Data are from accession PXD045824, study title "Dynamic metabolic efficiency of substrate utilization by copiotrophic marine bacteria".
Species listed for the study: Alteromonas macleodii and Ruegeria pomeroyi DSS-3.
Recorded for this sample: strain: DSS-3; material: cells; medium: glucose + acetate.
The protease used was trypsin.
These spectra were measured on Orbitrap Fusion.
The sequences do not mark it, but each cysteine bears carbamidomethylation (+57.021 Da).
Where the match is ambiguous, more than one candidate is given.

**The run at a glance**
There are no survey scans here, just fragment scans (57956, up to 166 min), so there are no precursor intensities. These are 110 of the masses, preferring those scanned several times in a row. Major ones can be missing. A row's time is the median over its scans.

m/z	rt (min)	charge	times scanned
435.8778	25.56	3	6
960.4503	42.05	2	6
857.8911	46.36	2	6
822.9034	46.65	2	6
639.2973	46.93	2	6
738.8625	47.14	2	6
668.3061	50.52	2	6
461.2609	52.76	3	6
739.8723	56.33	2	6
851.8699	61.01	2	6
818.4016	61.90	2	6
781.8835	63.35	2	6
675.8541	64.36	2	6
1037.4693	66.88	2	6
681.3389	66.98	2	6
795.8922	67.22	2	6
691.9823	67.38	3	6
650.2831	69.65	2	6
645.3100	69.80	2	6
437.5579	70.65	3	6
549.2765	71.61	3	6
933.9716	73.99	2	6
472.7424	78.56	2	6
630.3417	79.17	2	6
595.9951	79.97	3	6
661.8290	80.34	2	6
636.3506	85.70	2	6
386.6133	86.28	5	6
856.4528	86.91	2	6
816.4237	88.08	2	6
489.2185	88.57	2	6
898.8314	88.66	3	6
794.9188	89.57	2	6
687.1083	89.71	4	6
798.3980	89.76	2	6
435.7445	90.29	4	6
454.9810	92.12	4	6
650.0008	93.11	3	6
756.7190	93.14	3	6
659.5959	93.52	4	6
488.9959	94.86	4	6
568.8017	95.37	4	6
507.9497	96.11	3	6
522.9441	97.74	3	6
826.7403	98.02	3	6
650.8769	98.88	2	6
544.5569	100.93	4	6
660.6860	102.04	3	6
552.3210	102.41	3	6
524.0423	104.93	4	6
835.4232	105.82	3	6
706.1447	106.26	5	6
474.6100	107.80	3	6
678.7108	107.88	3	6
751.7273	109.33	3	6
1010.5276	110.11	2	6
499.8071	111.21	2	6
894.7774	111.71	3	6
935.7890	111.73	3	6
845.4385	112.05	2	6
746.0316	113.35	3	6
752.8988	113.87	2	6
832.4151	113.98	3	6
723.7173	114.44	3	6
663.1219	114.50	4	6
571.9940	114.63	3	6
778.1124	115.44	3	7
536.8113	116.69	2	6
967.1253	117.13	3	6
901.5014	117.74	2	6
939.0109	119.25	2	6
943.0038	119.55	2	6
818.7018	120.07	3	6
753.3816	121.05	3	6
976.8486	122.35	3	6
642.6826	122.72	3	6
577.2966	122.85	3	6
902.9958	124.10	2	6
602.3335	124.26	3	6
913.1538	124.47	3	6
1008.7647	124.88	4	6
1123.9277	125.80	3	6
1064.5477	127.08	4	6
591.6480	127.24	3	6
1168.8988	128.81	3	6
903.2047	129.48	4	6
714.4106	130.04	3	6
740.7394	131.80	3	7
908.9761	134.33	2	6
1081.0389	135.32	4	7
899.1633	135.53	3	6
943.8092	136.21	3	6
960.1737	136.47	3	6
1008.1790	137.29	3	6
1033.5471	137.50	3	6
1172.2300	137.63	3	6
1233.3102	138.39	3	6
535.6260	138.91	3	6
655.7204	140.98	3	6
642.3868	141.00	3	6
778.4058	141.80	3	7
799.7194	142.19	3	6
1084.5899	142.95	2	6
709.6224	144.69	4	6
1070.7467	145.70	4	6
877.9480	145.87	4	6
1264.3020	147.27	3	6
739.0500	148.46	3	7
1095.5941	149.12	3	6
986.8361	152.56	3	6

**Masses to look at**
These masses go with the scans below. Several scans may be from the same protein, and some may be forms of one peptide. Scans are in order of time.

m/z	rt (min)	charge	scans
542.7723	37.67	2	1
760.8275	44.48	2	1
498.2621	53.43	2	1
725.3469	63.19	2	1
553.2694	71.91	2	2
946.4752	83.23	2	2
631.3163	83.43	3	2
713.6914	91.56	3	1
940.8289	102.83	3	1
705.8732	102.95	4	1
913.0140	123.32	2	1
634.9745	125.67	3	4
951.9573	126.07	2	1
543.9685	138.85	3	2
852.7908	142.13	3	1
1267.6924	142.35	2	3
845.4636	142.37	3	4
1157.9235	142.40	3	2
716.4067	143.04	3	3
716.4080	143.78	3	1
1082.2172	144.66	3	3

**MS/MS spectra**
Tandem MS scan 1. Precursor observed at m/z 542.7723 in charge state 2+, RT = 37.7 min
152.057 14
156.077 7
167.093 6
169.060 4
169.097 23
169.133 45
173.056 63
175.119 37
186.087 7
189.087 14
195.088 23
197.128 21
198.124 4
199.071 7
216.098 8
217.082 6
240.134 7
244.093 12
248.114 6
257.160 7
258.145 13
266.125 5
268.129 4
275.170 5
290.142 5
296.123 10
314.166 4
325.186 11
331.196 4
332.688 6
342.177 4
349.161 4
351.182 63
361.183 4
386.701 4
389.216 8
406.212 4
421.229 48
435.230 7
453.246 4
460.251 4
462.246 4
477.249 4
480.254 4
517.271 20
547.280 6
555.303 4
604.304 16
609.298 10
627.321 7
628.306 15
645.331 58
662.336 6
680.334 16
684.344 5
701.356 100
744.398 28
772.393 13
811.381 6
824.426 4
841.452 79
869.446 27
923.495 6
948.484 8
Best match: DGAPVQQVDR
P(correct): 99%
From: Invasion protein IbeA (SPO2974, Q5LP76)
Annotated peaks: y_1+ (175.119), y_3+ (389.216), y_4+ (517.271), y_5+ (645.331), y_6+ (744.398), y_7+ (841.452), y_7++ (421.229), b_2+ (173.056), b_3+ (244.093), y_5-H2O+ (627.321), y_5-NH3+ (628.306), y_5-H2O++ (314.166), y_7-NH3+ (824.426), a_3+ (216.098), internal PVQ (325.186), internal PVQQ (453.246)
Likely also present: HGATIEAMQK (2+, m/z 543.27): b_2+ (195.088), b_3+ (266.125), y_2+ (275.170), y_3+ (406.212), y_4+ (477.249), b_5+ (480.254), b_6+ (609.298), b_7+ (680.334), b_8+ (811.381), y_9+ (948.484)

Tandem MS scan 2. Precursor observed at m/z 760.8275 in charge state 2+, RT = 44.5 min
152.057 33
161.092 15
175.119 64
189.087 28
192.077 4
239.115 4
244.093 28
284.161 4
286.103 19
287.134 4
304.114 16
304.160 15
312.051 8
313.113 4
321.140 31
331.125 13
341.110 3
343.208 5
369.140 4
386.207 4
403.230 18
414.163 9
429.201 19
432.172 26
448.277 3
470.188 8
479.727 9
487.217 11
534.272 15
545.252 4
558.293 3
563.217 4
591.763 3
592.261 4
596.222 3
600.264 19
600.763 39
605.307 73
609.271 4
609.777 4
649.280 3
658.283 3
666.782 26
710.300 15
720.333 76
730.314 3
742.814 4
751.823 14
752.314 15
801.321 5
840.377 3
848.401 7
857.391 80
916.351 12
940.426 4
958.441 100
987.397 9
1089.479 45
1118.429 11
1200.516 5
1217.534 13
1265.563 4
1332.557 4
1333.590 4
Best match: TSDQMTHDAMVER
P(correct): 99%
From: Invasion protein IbeA (SPO2974, Q5LP76)
Annotated peaks: y_1+ (175.119), y_2+ (304.160), y_3+ (403.230), y_4+ (534.272), y_5+ (605.307), y_6+ (720.333), y_7+ (857.391), y_7++ (429.201), y_8+ (958.441), y_8++ (479.727), y_9+ (1089.479), y_9++ (545.252), y_10+ (1217.534), y_10++ (609.271), y_11+ (1332.557), y_11++ (666.782), y_12++ (710.300), b_2+ (189.087), b_3+ (304.114), b_4+ (432.172), b_5+ (563.217), b_7+ (801.321), b_8+ (916.351), b_9+ (987.397), b_10+ (1118.429), y_2-NH3+ (287.134), y_3-NH3+ (386.207), y_7-NH3+ (840.377), y_8-H2O+ (940.426), y_10-NH3+ (1200.516), y_10-H2O++ (600.264), y_10-NH3++ (600.763), y_11-NH3++ (658.283), b_3-H2O+ (286.103), b_4-H2O+ (414.163), a_2+ (161.092), p-H2O++ (751.823), p-NH3++ (752.314), internal TH (239.115), internal DQ (244.093), internal SDQ-H2O (313.113), internal SDQ (331.125), y_10++ M+1 (609.777)

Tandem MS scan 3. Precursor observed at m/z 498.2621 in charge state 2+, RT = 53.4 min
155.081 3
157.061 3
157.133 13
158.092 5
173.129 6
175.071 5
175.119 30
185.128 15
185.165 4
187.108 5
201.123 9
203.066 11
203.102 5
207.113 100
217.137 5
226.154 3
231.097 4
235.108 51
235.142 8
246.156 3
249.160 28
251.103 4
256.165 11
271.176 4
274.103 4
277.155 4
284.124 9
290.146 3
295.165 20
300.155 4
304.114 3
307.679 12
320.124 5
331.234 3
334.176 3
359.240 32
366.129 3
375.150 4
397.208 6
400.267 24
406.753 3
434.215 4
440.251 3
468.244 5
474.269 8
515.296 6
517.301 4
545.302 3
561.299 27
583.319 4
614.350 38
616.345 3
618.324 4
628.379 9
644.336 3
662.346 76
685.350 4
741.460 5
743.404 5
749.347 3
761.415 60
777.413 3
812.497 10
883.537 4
Best match: AYVTSDALR
P(correct): 99%
From: Histidine--tRNA ligase (SPO0668, Q5LVN2)
Annotated peaks: y_1+ (175.119), y_3+ (359.240), y_4+ (474.269), y_5+ (561.299), y_6+ (662.346), y_7+ (761.415), b_2+ (235.108), b_3+ (334.176), y_1-NH3+ (158.092), y_2-NH3+ (271.176), y_6-H2O+ (644.336), y_7-H2O+ (743.404), a_2+ (207.113), internal VT-CO (173.129), internal SD-CO (175.071), internal VT (201.123), internal SD (203.066), internal SDA (274.103), internal DAL (300.155), internal TSD (304.114), internal TSDA (375.150)
Likely also present: LAALIDPKR (2+, m/z 498.81): b_2+ (185.128), b_3+ (256.165), y_3+ (400.267), y_4+ (515.296), y_5+ (628.379), y_6+ (741.460), y_7+ (812.497), y_8+ (883.537)

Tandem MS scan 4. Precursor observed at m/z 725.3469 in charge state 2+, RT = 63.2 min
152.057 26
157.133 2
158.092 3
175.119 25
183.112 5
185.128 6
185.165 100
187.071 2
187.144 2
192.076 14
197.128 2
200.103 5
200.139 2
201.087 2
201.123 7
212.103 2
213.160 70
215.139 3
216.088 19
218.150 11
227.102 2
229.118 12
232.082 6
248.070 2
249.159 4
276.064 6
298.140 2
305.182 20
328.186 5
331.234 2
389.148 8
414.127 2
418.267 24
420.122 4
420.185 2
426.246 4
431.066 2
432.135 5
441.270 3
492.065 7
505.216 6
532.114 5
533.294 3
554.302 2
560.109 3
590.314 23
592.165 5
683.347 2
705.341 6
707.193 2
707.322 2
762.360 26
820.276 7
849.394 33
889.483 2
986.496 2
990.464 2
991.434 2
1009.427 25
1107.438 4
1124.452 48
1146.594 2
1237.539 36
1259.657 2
Best match: IVIDCSGDGDISAK
P(correct): 99%
From: Invasion protein IbeA (SPO2974, Q5LP76)
Annotated peaks: y_2+ (218.150), y_3+ (305.182), y_4+ (418.267), y_5+ (533.294), y_6+ (590.314), y_7+ (705.341), y_8+ (762.360), y_9+ (849.394), y_10+ (1009.427), y_10++ (505.216), y_11+ (1124.452), y_12+ (1237.539), b_2+ (213.160), b_4+ (441.270), y_2-H2O+ (200.139), y_2-NH3+ (201.123), a_2+ (185.165), internal ID (229.118), internal CS (248.070), internal DC (276.064), internal VID (328.186), internal IDC (389.148), internal DCSG (420.122)

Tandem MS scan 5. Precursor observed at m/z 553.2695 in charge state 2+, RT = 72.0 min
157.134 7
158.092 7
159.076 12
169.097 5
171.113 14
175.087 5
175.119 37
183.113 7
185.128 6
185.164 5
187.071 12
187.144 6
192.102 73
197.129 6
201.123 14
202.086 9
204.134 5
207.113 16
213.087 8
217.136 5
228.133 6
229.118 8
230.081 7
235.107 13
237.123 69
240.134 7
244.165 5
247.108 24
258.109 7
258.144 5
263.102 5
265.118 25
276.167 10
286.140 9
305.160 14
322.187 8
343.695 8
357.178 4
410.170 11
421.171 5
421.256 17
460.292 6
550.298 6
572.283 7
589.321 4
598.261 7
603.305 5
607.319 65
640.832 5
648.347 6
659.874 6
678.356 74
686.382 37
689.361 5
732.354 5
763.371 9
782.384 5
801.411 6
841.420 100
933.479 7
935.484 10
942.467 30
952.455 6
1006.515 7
Best match: YTYAGEVFR
P(correct): 99%
From: Histidine--tRNA ligase (SPO0668, Q5LVN2)
Annotated peaks: y_1+ (175.119), y_2+ (322.187), y_3+ (421.256), y_4+ (550.298), y_5+ (607.319), y_6+ (678.356), y_7+ (841.420), y_8+ (942.467), b_2+ (265.118), y_1-NH3+ (158.092), y_2-NH3+ (305.160), b_2-H2O+ (247.108), b_3-H2O+ (410.170), a_2+ (237.123), internal GE-CO (159.076), internal GE (187.071), internal EV-CO (201.123), internal YA-CO (207.113), internal EV (229.118), internal YA (235.107), internal AGE (258.109), internal GEV (286.140), internal AGEV (357.178), internal YAGE (421.171)
Likely also present: AVGIDFTPQR (2+, m/z 552.30): b_2+ (171.113), b_3+ (228.133), y_5+ (648.347), y_6+ (763.371), b_8+ (801.411), y_8+ (933.479)

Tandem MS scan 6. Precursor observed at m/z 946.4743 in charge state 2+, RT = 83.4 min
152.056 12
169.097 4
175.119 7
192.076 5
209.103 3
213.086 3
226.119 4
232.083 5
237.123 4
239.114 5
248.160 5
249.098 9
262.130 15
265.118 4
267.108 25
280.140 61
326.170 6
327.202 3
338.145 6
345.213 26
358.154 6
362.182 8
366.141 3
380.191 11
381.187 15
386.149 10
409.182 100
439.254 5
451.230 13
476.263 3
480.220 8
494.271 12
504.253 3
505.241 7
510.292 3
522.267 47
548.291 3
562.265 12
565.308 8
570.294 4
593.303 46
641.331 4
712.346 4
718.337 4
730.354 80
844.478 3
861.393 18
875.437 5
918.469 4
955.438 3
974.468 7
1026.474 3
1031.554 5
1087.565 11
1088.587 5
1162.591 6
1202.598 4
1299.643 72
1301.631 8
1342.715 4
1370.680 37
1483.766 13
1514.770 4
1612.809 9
Best match: AAHEIAPDLLMPAGCPTK
P(correct): 99%
From: Phosphatidate cytidylyltransferase (SPO1674, Q5LSU2)
Annotated peaks: y_2+ (248.160), y_3+ (345.213), y_4+ (505.241), y_5+ (562.265), y_7+ (730.354), y_8+ (861.393), y_10+ (1087.565), y_11+ (1202.598), y_12+ (1299.643), y_13+ (1370.680), y_14+ (1483.766), y_15+ (1612.809), y_16++ (875.437), b_3+ (280.140), b_4+ (409.182), b_5+ (522.267), b_6+ (593.303), b_9+ (918.469), b_10+ (1031.554), b_11+ (1162.591), y_3-H2O+ (327.202), y_7-H2O+ (712.346), b_3-H2O+ (262.130), b_5-H2O+ (504.253), a_4+ (381.187), a_5+ (494.271), a_6+ (565.308), internal AP (169.097), internal AH (209.103), internal PD (213.086), internal PAG (226.119), internal HE-CO (239.114), internal HE-H2O (249.098), internal HE (267.108), internal PDL (326.170), internal AHE (338.145), internal HEI-H2O (362.182), internal HEI (380.191), internal PAGC (386.149), internal PDLL (439.254), internal AHEI (451.230), internal PDLLM (570.294)

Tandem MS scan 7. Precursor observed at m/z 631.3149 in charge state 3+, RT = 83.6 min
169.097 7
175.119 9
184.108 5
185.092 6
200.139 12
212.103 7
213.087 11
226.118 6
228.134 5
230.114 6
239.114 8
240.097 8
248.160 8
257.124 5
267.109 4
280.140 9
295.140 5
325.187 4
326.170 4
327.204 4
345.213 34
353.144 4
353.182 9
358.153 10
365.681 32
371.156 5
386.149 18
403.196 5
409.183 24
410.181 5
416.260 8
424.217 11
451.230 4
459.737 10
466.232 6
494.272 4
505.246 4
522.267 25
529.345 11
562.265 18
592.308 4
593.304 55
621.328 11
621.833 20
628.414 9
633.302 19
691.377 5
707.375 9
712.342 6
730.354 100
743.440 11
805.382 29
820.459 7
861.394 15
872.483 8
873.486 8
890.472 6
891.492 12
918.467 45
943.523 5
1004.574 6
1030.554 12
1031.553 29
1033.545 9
Same neutral mass as scan 6, in a different charge state and at about the same time. The peaks in common include scan 6's b_9+, b_10+, y_2+, y_3+, y_4+, y_5+, y_7+ and y_8+.
Best match: AAHEIAPDLLMPAGCPTK
P(correct): 90%
From: Phosphatidate cytidylyltransferase (SPO1674, Q5LSU2)
Annotated peaks: y_2+ (248.160), y_3+ (345.213), y_4+ (505.246), y_5+ (562.265), y_6+ (633.302), y_7+ (730.354), y_7++ (365.681), y_8+ (861.394), b_3+ (280.140), b_4+ (409.183), b_5+ (522.267), b_6+ (593.304), b_8+ (805.382), b_8++ (403.196), b_9+ (918.467), b_9++ (459.737), b_10+ (1031.553), y_3-H2O+ (327.204), y_7-H2O+ (712.342), a_5+ (494.272), a_9+ (890.472), internal AP (169.097), internal PD-CO (185.092), internal PD (213.087), internal PAG (226.118), internal HE-CO (239.114), internal HE (267.109), internal PDL (326.170), internal PAGC (386.149), internal AHEI (451.230)

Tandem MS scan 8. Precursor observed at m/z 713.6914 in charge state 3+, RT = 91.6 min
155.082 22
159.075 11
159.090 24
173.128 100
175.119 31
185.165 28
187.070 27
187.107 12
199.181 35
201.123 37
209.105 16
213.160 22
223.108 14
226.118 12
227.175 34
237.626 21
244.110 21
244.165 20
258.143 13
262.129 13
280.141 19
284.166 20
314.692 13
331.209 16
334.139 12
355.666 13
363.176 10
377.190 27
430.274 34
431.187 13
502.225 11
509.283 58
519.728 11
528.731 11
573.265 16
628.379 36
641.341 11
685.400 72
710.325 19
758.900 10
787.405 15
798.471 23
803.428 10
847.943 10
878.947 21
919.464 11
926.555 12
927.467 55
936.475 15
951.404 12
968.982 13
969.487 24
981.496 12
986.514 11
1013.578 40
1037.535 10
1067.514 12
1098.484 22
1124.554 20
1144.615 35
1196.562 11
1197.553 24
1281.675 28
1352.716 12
Best match: ADVPGFEAAHMSQLGPTVGVR
P(correct): 99%
From: Invasion protein IbeA (SPO2974, Q5LP76)
Annotated peaks: y_1+ (175.119), y_3+ (331.209), y_4+ (430.274), y_6+ (628.379), y_6++ (314.692), y_7+ (685.400), y_8+ (798.471), y_9+ (926.555), y_10+ (1013.578), y_11+ (1144.615), y_12+ (1281.675), y_12++ (641.341), y_13+ (1352.716), y_17++ (878.947), y_18++ (927.467), b_2+ (187.070), a_2+ (159.075), a_3+ (258.143), internal AAH (280.141), internal GFE (334.139), internal PGFEAA (573.265)

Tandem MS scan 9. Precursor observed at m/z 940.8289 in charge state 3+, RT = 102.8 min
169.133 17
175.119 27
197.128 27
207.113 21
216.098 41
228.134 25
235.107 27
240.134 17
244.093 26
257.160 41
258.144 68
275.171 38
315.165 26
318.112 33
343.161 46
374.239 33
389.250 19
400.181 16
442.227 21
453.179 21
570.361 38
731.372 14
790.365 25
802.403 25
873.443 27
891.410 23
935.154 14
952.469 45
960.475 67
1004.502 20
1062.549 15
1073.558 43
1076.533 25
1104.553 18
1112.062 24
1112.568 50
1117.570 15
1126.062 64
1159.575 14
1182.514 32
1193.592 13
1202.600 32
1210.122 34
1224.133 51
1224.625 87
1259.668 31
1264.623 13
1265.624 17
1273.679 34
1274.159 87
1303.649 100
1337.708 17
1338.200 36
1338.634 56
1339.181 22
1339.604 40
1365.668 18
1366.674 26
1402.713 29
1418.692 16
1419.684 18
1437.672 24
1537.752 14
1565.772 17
Best match: AYVTSDALRGEQMLRPDFTVPVVQK
P(correct): 90%
From: Histidine--tRNA ligase (SPO0668, Q5LVN2)
Annotated peaks: y_2+ (275.171), y_3+ (374.239), y_5+ (570.361), b_2+ (235.107), b_17++ (952.469), b_19++ (1076.533), b_20++ (1126.062), b_22++ (1224.133), y_2-H2O+ (257.160), y_2-NH3+ (258.144), b_9-NH3+ (960.475), a_2+ (207.113), p-NH3+++ (935.154), b_22++ M+1 (1224.625)

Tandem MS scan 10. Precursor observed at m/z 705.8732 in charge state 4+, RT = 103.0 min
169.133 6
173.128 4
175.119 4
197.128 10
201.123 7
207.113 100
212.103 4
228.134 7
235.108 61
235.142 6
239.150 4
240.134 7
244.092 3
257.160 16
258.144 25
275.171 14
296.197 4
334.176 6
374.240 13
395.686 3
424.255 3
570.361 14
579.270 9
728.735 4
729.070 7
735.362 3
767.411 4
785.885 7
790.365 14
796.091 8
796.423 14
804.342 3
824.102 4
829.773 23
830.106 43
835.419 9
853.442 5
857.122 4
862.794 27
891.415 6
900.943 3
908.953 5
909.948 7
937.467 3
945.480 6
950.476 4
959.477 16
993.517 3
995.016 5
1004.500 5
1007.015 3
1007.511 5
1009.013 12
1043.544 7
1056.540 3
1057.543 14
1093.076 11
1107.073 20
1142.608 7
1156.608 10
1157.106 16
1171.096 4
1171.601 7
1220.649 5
The same neutral mass as scan 9, in a different charge state and at about the same time. Shared peaks include scan 9's b_2+, y_2+, y_3+ and y_5+.
Best match: AYVTSDALRGEQMLRPDFTVPVVQK
P(correct): 90%
From: Histidine--tRNA ligase (SPO0668, Q5LVN2)
Annotated peaks: y_2+ (275.171), y_3+ (374.240), y_5+ (570.361), y_19+++ (728.735), y_21+++ (796.091), y_22+++ (829.773), y_23+++ (862.794), b_2+ (235.108), b_3+ (334.176), y_2-H2O+ (257.160), y_2-NH3+ (258.144), a_2+ (207.113), internal VP-CO (169.133), internal VT-CO (173.128), internal VP (197.128), internal VT (201.123), internal VQ (228.134), internal VPV (296.197), internal PVVQ (424.255), y_19+++ M+1 (729.070), y_21+++ M+1 (796.423), y_22+++ M+1 (830.106)

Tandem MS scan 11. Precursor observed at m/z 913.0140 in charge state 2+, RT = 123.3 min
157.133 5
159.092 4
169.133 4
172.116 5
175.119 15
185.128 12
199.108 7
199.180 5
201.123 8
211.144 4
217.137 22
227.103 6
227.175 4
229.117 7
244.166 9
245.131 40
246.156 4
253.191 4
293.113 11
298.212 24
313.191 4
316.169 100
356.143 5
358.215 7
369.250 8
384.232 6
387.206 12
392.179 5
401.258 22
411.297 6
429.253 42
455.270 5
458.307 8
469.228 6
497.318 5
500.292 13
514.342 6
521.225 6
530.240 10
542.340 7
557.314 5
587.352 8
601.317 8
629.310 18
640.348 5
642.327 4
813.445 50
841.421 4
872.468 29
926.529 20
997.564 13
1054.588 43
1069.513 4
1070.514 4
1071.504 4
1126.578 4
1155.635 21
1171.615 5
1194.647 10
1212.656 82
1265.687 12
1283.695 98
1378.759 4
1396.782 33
Best match: MLALIAGTGALPEELVAR
P(correct): 99%
From: Phosphatidate cytidylyltransferase (SPO1674, Q5LSU2)
Annotated peaks: y_1+ (175.119), y_2+ (246.156), y_4+ (458.307), y_5+ (587.352), y_7+ (813.445), y_8+ (926.529), y_9+ (997.564), y_10+ (1054.588), y_11+ (1155.635), y_12+ (1212.656), y_13+ (1283.695), y_14+ (1396.782), b_2+ (245.131), b_3+ (316.169), b_4+ (429.253), b_5+ (542.340), y_12-H2O+ (1194.647), y_13-H2O+ (1265.687), y_14-H2O+ (1378.759), a_2+ (217.137), a_4+ (401.258), a_5+ (514.342), internal LA-CO (157.133), internal LA (185.128), internal PE-CO (199.108), internal LI-CO (199.180), internal LP (211.144), internal PE (227.103), internal LI (227.175), internal LAL (298.212), internal PEE (356.143), internal ALIA (369.250), internal LALI (411.297), internal LPEE (469.228)

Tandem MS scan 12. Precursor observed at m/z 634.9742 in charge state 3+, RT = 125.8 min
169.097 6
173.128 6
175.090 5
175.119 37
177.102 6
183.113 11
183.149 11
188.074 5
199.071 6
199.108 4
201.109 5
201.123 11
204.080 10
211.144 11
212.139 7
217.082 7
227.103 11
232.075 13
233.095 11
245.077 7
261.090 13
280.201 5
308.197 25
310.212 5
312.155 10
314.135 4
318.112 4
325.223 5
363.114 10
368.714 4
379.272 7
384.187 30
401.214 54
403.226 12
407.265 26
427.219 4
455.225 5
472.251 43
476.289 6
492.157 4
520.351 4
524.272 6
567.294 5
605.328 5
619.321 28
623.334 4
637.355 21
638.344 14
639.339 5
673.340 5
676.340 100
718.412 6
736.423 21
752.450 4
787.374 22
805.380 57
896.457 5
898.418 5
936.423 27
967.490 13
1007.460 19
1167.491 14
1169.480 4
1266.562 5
Best match: LSEPPLVCAMEGFAPER
P(correct): 99%
From: Phosphatidate cytidylyltransferase (SPO1674, Q5LSU2)
Annotated peaks: y_1+ (175.119), y_3+ (401.214), y_3++ (201.109), y_4+ (472.251), y_5+ (619.321), y_6+ (676.340), y_7+ (805.380), y_8+ (936.423), y_9+ (1007.460), y_10+ (1167.491), y_11+ (1266.562), y_14++ (787.374), b_2+ (201.123), b_4+ (427.219), b_5+ (524.272), b_6+ (637.355), b_7+ (736.423), b_8+ (896.457), b_9+ (967.490), y_3-NH3+ (384.187), y_4-NH3+ (455.225), b_2-H2O+ (183.113), b_3-H2O+ (312.155), b_7-H2O+ (718.412), a_2+ (173.128), internal AP (169.097), internal PL-CO (183.149), internal SE-H2O (199.071), internal EP-CO (199.108), internal CA-CO (204.080), internal PL (211.144), internal SE (217.082), internal EP (227.103), internal CA (232.075), internal ME-CO (233.095), internal ME (261.090), internal PPL (308.197), internal PLV (310.212), internal SEP (314.135), internal MEG (318.112), internal CAM (363.114), internal PPLV (407.265), internal CAME (492.157), internal PPLVC (567.294)

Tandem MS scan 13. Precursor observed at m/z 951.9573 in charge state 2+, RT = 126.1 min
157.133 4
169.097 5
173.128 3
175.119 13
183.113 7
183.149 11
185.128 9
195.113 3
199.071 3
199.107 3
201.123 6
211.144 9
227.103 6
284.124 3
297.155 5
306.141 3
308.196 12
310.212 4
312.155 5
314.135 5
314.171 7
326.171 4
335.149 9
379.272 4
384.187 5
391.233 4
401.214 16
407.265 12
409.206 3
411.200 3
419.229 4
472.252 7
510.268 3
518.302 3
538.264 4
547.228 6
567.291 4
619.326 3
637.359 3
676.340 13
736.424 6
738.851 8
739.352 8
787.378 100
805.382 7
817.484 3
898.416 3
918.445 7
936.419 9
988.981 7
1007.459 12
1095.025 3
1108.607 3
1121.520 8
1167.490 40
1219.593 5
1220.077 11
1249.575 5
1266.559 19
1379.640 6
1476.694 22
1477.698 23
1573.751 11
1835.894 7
Same neutral mass as scan 12, at another charge and at about the same time. Shared peaks include that scan's y_4+, y_6+, y_7+, y_8+, y_9+, y_10+, y_11+ and y_14++.
Best match: LSEPPLVCAMEGFAPER
P(correct): 99%
From: Phosphatidate cytidylyltransferase (SPO1674, Q5LSU2)
Annotated peaks: y_1+ (175.119), y_3+ (401.214), y_4+ (472.252), y_6+ (676.340), y_7+ (805.382), y_8+ (936.419), y_9+ (1007.459), y_10+ (1167.490), y_11+ (1266.559), y_12+ (1379.640), y_13+ (1476.694), y_13++ (738.851), y_14+ (1573.751), y_14++ (787.378), b_2+ (201.123), b_6+ (637.359), b_7+ (736.424), y_3-NH3+ (384.187), b_2-H2O+ (183.113), b_3-H2O+ (312.155), b_4-H2O+ (409.206), a_2+ (173.128), internal AP (169.097), internal PL-CO (183.149), internal PP (195.113), internal EP-CO (199.107), internal PL (211.144), internal EP (227.103), internal PPL (308.196), internal PLV (310.212), internal SEP (314.135), internal PPLV (407.265), internal PPLVC (567.291), y_13++ M+1 (739.352), y_13+ M+1 (1477.698)
Likely also present: ADPAQNVILVPAFTGLGAPYWKPDCR (3+, m/z 952.82): b_3+ (284.124), y_2+ (335.149), y_4+ (547.228), y_8+ (1121.520), y_10+ (1249.575), y_16+ (1835.894)

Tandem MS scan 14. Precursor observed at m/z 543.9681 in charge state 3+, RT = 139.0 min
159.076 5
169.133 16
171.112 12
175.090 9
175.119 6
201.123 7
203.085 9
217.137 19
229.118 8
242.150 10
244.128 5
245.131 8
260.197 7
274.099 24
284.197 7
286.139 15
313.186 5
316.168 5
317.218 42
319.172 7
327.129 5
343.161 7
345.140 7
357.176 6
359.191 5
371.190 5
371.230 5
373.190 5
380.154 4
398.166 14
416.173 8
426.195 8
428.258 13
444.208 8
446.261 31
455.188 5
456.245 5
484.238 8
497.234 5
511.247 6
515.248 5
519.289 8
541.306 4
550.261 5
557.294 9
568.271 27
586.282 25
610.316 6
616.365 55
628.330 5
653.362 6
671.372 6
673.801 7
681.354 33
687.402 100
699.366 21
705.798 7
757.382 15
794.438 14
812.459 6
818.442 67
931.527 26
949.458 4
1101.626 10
Best match: AATGDIGILMAAVEGLK
P(correct): 99%
From: Histidine--tRNA ligase (SPO0668, Q5LVN2)
Annotated peaks: y_2+ (260.197), y_3+ (317.218), y_4+ (446.261), y_6+ (616.365), y_7+ (687.402), y_8+ (818.442), y_9+ (931.527), y_11+ (1101.626), b_3+ (244.128), b_5+ (416.173), b_7+ (586.282), b_8+ (699.366), b_5-H2O+ (398.166), b_6-H2O+ (511.247), b_7-H2O+ (568.271), b_8-H2O+ (681.354), b_9-H2O+ (794.438), a_8+ (671.372), internal TG (159.076), internal IG (171.112), internal MA-CO (175.090), internal DI-CO (201.123), internal MA (203.085), internal LM-CO (217.137), internal DI (229.118), internal AAV (242.150), internal LM (245.131), internal IGI (284.197), internal GDI (286.139), internal LMA (316.168), internal GDIG (343.161), internal ATGD (345.140), internal AVEG (357.176), internal AAVE (371.190), internal MAAV (373.190)

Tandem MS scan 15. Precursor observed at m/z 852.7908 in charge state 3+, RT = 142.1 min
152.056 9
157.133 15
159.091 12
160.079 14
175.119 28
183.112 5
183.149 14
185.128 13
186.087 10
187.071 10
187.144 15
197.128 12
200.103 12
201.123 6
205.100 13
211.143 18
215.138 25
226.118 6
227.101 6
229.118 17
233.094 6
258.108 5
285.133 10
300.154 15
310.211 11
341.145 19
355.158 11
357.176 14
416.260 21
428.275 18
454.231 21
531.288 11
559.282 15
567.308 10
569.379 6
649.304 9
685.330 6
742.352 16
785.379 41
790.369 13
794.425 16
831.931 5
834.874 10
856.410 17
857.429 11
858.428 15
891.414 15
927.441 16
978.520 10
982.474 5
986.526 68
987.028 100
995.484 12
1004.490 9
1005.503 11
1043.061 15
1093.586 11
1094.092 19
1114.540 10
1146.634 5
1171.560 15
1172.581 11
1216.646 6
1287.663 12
Best match: no confident match

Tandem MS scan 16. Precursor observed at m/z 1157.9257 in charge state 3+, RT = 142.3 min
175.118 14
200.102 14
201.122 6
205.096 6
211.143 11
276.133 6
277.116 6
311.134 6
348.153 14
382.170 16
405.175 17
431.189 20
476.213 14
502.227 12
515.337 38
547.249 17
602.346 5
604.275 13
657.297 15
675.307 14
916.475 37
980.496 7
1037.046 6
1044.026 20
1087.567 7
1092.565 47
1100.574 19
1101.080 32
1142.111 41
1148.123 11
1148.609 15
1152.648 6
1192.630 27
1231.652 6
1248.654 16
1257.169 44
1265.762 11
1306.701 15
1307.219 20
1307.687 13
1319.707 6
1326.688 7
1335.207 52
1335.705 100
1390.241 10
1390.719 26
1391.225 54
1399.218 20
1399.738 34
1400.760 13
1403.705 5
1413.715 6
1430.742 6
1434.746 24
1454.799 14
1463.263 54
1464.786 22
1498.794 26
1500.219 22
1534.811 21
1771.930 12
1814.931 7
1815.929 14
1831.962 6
Best match: AGFEAAGAQGVETPILQPAETLLDLYGEDIRAR
P(correct): 99%
From: Histidine--tRNA ligase (SPO0668, Q5LVN2)
Annotated peaks: y_1+ (175.118), y_4+ (515.337), y_9+ (1092.565), y_13+ (1534.811), y_16+ (1831.962), y_16++ (916.475), y_17++ (980.496), y_18++ (1037.046), y_20++ (1142.111), y_21++ (1192.630), y_22++ (1257.169), y_23++ (1306.701), y_24++ (1335.207), y_25++ (1399.218), y_26++ (1434.746), y_27++ (1463.263), y_28++ (1498.794), b_3+ (276.133), b_4+ (405.175), b_5+ (476.213), b_6+ (547.249), b_7+ (604.275), b_8+ (675.307), y_16-NH3+ (1814.931), y_22-NH3++ (1248.654), y_24-NH3++ (1326.688), y_25-H2O++ (1390.241), y_25-NH3++ (1390.719), b_8-H2O+ (657.297), internal AQ (200.102), internal GF (205.096), internal PI (211.143), internal FE (277.116), internal FEA (348.153), y_24++ M+1 (1335.705), y_25-NH3++ M+1 (1391.225), y_16-NH3+ M+1 (1815.929)

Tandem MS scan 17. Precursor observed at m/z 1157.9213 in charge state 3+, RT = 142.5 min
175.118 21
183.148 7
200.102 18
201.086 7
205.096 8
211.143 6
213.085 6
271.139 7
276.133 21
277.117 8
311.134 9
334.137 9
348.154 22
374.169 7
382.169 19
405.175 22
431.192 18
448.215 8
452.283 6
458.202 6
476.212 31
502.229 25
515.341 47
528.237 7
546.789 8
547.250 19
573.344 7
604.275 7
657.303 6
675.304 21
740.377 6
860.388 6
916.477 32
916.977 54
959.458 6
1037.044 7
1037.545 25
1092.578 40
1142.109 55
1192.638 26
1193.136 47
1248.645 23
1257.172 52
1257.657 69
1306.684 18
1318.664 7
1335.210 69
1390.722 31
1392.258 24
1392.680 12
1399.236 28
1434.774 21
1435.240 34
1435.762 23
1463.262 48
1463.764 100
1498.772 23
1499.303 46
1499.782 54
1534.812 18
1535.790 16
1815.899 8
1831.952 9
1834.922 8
Same precursor as scan 16 and at about the same time. Recurring here: scan 16's y_21++, y_22++, y_23++, y_24++, y_25++, y_26++, y_27++ and y_28++.
Best match: AGFEAAGAQGVETPILQPAETLLDLYGEDIRAR
P(correct): 90%
From: Histidine--tRNA ligase (SPO0668, Q5LVN2)
Annotated peaks: y_1+ (175.118), y_4+ (515.341), y_9+ (1092.578), y_9++ (546.789), y_13+ (1534.812), y_16+ (1831.952), y_16++ (916.477), y_18++ (1037.044), y_20++ (1142.109), y_21++ (1192.638), y_22++ (1257.172), y_23++ (1306.684), y_24++ (1335.210), y_25++ (1399.236), y_26++ (1434.774), y_27++ (1463.262), y_28++ (1498.772), b_3+ (276.133), b_4+ (405.175), b_5+ (476.212), b_6+ (547.250), b_7+ (604.275), b_8+ (675.304), b_10+ (860.388), b_11+ (959.458), y_22-NH3++ (1248.645), y_25-NH3++ (1390.722), b_5-H2O+ (458.202), b_8-H2O+ (657.303), a_5+ (448.215), internal PI-CO (183.148), internal AQ (200.102), internal EA (201.086), internal GF (205.096), internal PI (211.143), internal AAGA (271.139), internal FE (277.117), internal GFE (334.137), internal FEA (348.154), internal PILQ (452.283), y_16++ M+1 (916.977), y_21++ M+1 (1193.136), y_27++ M+1 (1463.764)

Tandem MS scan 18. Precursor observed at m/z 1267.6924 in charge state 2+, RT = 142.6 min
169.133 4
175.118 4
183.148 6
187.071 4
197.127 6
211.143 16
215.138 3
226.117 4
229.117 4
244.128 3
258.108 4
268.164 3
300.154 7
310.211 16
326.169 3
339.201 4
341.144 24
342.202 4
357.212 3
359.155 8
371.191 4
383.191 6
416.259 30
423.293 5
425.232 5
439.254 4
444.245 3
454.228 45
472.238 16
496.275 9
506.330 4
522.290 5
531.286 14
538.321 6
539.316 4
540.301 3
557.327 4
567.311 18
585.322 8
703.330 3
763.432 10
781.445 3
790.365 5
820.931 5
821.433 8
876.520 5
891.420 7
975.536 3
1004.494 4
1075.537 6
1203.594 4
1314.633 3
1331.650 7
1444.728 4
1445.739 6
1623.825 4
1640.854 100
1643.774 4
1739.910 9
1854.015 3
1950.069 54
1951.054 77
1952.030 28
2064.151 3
Best match: IDAATLPLVPVIQQALTSGDDGALR
P(correct): 99%
From: Phosphatidate cytidylyltransferase (SPO1674, Q5LSU2)
Annotated peaks: y_1+ (175.118), y_4+ (416.259), y_5+ (531.286), y_7+ (703.330), y_8+ (790.365), y_9+ (891.420), y_10+ (1004.494), y_11+ (1075.537), y_12+ (1203.594), y_13+ (1331.650), y_14+ (1444.728), y_16+ (1640.854), y_16++ (820.931), y_17+ (1739.910), y_19+ (1950.069), y_19++ (975.536), b_2+ (229.117), b_3+ (300.154), b_4+ (371.191), b_5+ (472.238), b_6+ (585.322), y_13-NH3+ (1314.633), y_16-NH3+ (1623.825), b_5-H2O+ (454.228), b_6-H2O+ (567.311), b_9-H2O+ (876.520), a_5+ (444.245), a_6+ (557.327), internal VP-CO (169.133), internal LP-CO (183.148), internal DA (187.071), internal VP (197.127), internal LP (211.143), internal TL (215.138), internal AAT-H2O (226.117), internal AAT (244.128), internal DAA (258.108), internal PLV (310.211), internal AATL (357.212), internal DAAT (359.155), internal LPLV (423.293), internal PLVPV (506.330), y_16++ M+1 (821.433), y_14+ M+1 (1445.739)

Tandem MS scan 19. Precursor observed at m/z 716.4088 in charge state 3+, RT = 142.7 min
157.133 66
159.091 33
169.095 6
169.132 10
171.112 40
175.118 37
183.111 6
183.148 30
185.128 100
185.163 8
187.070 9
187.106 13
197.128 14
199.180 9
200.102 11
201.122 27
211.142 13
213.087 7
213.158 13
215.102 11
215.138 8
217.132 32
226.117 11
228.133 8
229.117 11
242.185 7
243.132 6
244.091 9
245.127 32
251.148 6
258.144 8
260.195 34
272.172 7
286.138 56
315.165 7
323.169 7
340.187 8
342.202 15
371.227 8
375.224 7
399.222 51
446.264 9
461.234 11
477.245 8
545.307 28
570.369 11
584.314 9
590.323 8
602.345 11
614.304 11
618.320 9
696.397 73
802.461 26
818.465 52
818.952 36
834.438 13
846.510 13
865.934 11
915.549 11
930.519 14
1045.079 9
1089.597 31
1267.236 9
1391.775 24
Best match: LAVDIPFPIEHLGSLVADLK
P(correct): 90%
From: Phosphatidate cytidylyltransferase (SPO1674, Q5LSU2)
Annotated peaks: y_2+ (260.195), y_3+ (375.224), y_4+ (446.264), y_8+ (802.461), y_9+ (915.549), y_13+ (1391.775), y_13++ (696.397), y_15++ (818.465), b_2+ (185.128), b_4+ (399.222), y_2-H2O+ (242.185), a_2+ (157.133), a_4+ (371.227), internal LGS (258.144), internal AVD (286.138), internal PIE (340.187), internal PIEH (477.245)

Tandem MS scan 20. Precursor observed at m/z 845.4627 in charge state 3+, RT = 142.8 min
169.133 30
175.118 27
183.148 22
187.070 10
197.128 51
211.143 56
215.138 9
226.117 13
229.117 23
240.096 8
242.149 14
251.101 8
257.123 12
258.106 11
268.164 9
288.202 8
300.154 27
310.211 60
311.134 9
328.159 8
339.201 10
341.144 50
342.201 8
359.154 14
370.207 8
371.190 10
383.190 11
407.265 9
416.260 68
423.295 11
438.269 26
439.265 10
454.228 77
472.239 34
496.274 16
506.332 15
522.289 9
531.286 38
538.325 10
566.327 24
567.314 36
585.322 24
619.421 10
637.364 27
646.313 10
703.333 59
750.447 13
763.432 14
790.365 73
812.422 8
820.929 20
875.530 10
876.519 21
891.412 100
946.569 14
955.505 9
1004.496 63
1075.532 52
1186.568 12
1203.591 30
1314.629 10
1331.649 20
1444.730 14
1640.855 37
Same neutral mass as scan 18, at another charge and at about the same time. The peaks in common include scan 18's y_9+, y_10+, y_11+, y_12+, y_13+, y_14+, y_16+ and y_16++.
Best match: IDAATLPLVPVIQQALTSGDDGALR
P(correct): 99%
From: Phosphatidate cytidylyltransferase (SPO1674, Q5LSU2)
Annotated peaks: y_1+ (175.118), y_2+ (288.202), y_4+ (416.260), y_5+ (531.286), y_6+ (646.313), y_7+ (703.333), y_8+ (790.365), y_9+ (891.412), y_10+ (1004.496), y_11+ (1075.532), y_12+ (1203.591), y_13+ (1331.649), y_14+ (1444.730), y_16+ (1640.855), y_16++ (820.929), b_2+ (229.117), b_3+ (300.154), b_4+ (371.190), b_5+ (472.239), b_6+ (585.322), y_12-NH3+ (1186.568), y_13-NH3+ (1314.629), y_16-NH3++ (812.422), b_5-H2O+ (454.228), b_6-H2O+ (567.314), b_9-H2O+ (876.519), internal VP-CO (169.133), internal LP-CO (183.148), internal DA (187.070), internal VP (197.128), internal LP (211.143), internal TL (215.138), internal IQ (242.149), internal QQ (257.123), internal DAA (258.106), internal PLV (310.211), internal QQA (328.159), internal DAAT (359.154), internal IQQ (370.207), internal PLVP (407.265), internal LPLV (423.295), internal PVIQ (438.269), internal PLVPV (506.332), internal PVIQQ (566.327), internal PVIQQA (637.364)

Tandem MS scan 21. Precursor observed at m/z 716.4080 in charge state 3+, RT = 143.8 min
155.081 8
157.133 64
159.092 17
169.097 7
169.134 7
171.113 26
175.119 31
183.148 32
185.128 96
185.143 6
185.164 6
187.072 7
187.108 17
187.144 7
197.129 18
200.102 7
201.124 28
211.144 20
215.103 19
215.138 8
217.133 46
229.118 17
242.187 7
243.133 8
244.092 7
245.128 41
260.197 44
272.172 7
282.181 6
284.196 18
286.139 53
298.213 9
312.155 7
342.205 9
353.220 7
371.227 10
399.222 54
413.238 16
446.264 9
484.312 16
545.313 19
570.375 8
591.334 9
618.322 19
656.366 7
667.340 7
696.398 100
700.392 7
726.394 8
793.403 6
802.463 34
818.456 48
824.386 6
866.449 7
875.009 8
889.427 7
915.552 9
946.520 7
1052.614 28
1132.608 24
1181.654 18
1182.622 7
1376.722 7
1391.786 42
Same precursor as scan 19. Recurring here: scan 19's b_4+, y_2+, y_4+, y_8+, y_9+, y_13+, y_13++ and y_15++.
Best match: LAVDIPFPIEHLGSLVADLK
P(correct): 99%
From: Phosphatidate cytidylyltransferase (SPO1674, Q5LSU2)
Annotated peaks: y_2+ (260.197), y_4+ (446.264), y_8+ (802.463), y_9+ (915.552), y_10+ (1052.614), y_11+ (1181.654), y_11++ (591.334), y_13+ (1391.786), y_13++ (696.398), y_15++ (818.456), y_16++ (875.009), b_2+ (185.128), b_3+ (284.196), b_4+ (399.222), y_2-H2O+ (242.187), a_2+ (157.133), a_4+ (371.227), internal AV (171.113), internal IP-CO (183.148), internal AD (187.072), internal VD-CO (187.108), internal SL (201.124), internal IP (211.144), internal VD (215.103), internal IE-CO (215.138), internal PF-CO (217.133), internal DI (229.118), internal IE (243.133), internal PF (245.128), internal AVD (286.139)

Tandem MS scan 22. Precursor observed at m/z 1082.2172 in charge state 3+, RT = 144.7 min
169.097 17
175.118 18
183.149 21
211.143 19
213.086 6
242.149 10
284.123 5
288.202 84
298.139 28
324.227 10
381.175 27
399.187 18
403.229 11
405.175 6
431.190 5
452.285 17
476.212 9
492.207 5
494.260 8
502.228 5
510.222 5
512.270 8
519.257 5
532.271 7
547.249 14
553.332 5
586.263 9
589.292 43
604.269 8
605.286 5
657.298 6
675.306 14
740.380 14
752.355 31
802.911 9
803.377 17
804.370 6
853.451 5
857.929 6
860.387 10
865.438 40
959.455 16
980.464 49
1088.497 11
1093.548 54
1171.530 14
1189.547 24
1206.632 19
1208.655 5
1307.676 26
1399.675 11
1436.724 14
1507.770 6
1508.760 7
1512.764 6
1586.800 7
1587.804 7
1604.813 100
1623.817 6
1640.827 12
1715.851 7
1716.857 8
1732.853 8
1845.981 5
Compared with scan 17, the neutral mass is about 227.11 Da lighter. Shared peaks include scan 17's b_4+, b_5+, b_6+, b_7+, b_8+, b_10+, b_11+ and y_1+. Moved by the same mass, divided by the ion's charge: that scan's y_13+ to 1307.676 (y_11+ here), y_16+ to 1604.813 (y_14+ here), y_16++ to 802.911 (y_14++ here).
Best match: AGFEAAGAQGVETPILQPAETLLDLYGEDIR
P(correct): 99%
From: Histidine--tRNA ligase (SPO0668, Q5LVN2)
Annotated peaks: y_1+ (175.118), y_2+ (288.202), y_3+ (403.229), y_4+ (532.271), y_5+ (589.292), y_6+ (752.355), y_7+ (865.438), y_8+ (980.464), y_9+ (1093.548), y_10+ (1206.632), y_11+ (1307.676), y_12+ (1436.724), y_13+ (1507.770), y_14+ (1604.813), y_14++ (802.911), b_4+ (405.175), b_5+ (476.212), b_6+ (547.249), b_7+ (604.269), b_8+ (675.306), b_10+ (860.387), b_11+ (959.455), b_12+ (1088.497), b_13+ (1189.547), b_15+ (1399.675), b_16+ (1512.764), b_17+ (1640.827), y_14-H2O+ (1586.800), y_15-NH3+ (1715.851), y_15-H2O++ (857.929), b_7-H2O+ (586.263), b_8-H2O+ (657.298), b_13-H2O+ (1171.530), a_6+ (519.257), internal PA (169.097), internal PI-CO (183.149), internal PI (211.143), internal LQ (242.149), internal PAE (298.139), internal PIL (324.227), internal PAET (399.187), internal PILQ (452.285), internal PAETL (512.270), y_14-H2O+ M+1 (1587.804), y_15-NH3+ M+1 (1716.857)

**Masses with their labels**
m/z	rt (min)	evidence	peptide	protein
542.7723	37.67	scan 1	DGAPVQQVDR	Invasion protein IbeA (Q5LP76)
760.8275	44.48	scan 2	TSDQMTHDAMVER	Invasion protein IbeA (Q5LP76)
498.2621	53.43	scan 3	AYVTSDALR	Histidine--tRNA ligase (Q5LVN2)
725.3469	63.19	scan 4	IVIDCSGDGDISAK	Invasion protein IbeA (Q5LP76)
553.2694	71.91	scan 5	YTYAGEVFR	Histidine--tRNA ligase (Q5LVN2)
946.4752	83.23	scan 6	AAHEIAPDLLMPAGCPTK	Phosphatidate cytidylyltransferase (Q5LSU2)
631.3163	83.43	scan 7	AAHEIAPDLLMPAGCPTK	Phosphatidate cytidylyltransferase (Q5LSU2)
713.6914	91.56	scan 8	ADVPGFEAAHMSQLGPTVGVR	Invasion protein IbeA (Q5LP76)
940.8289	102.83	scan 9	AYVTSDALRGEQMLRPDFTVPVVQK	Histidine--tRNA ligase (Q5LVN2)
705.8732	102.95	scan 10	AYVTSDALRGEQMLRPDFTVPVVQK	Histidine--tRNA ligase (Q5LVN2)
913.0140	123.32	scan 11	MLALIAGTGALPEELVAR	Phosphatidate cytidylyltransferase (Q5LSU2)
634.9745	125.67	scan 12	LSEPPLVCAMEGFAPER	Phosphatidate cytidylyltransferase (Q5LSU2)
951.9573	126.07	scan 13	LSEPPLVCAMEGFAPER	Phosphatidate cytidylyltransferase (Q5LSU2)
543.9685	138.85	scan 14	AATGDIGILMAAVEGLK	Histidine--tRNA ligase (Q5LVN2)
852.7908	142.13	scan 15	unknown	-
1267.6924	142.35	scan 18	IDAATLPLVPVIQQALTSGDDGALR	Phosphatidate cytidylyltransferase (Q5LSU2)
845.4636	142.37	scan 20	IDAATLPLVPVIQQALTSGDDGALR	Phosphatidate cytidylyltransferase (Q5LSU2)
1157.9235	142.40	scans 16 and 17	AGFEAAGAQGVETPILQPAETLLDLYGEDIRAR	Histidine--tRNA ligase (Q5LVN2)
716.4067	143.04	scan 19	LAVDIPFPIEHLGSLVADLK	Phosphatidate cytidylyltransferase (Q5LSU2)
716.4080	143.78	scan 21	LAVDIPFPIEHLGSLVADLK	Phosphatidate cytidylyltransferase (Q5LSU2)
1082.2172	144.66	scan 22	AGFEAAGAQGVETPILQPAETLLDLYGEDIR	Histidine--tRNA ligase (Q5LVN2)

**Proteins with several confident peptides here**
- Scans 1, 2, 4 and 8: 4 peptides of Invasion protein IbeA (SPO2974, Q5LP76). These scans cover residues 151-164, 272-292, 331-343 and 402-411 of its 428 residues.
- Scans 3, 5, 9, 10, 14, 16, 17 and 22: 6 peptides of Histidine--tRNA ligase (SPO0668, Q5LVN2). These scans cover residues 16-73, 84-92 and 139-155 of its 362 residues.
- Scans 6, 7, 11, 12, 13, 18, 19, 20 and 21: 5 peptides of Phosphatidate cytidylyltransferase (SPO1674, Q5LSU2). These scans cover residues 1-55, 78-102 and 117-134 of its 264 residues.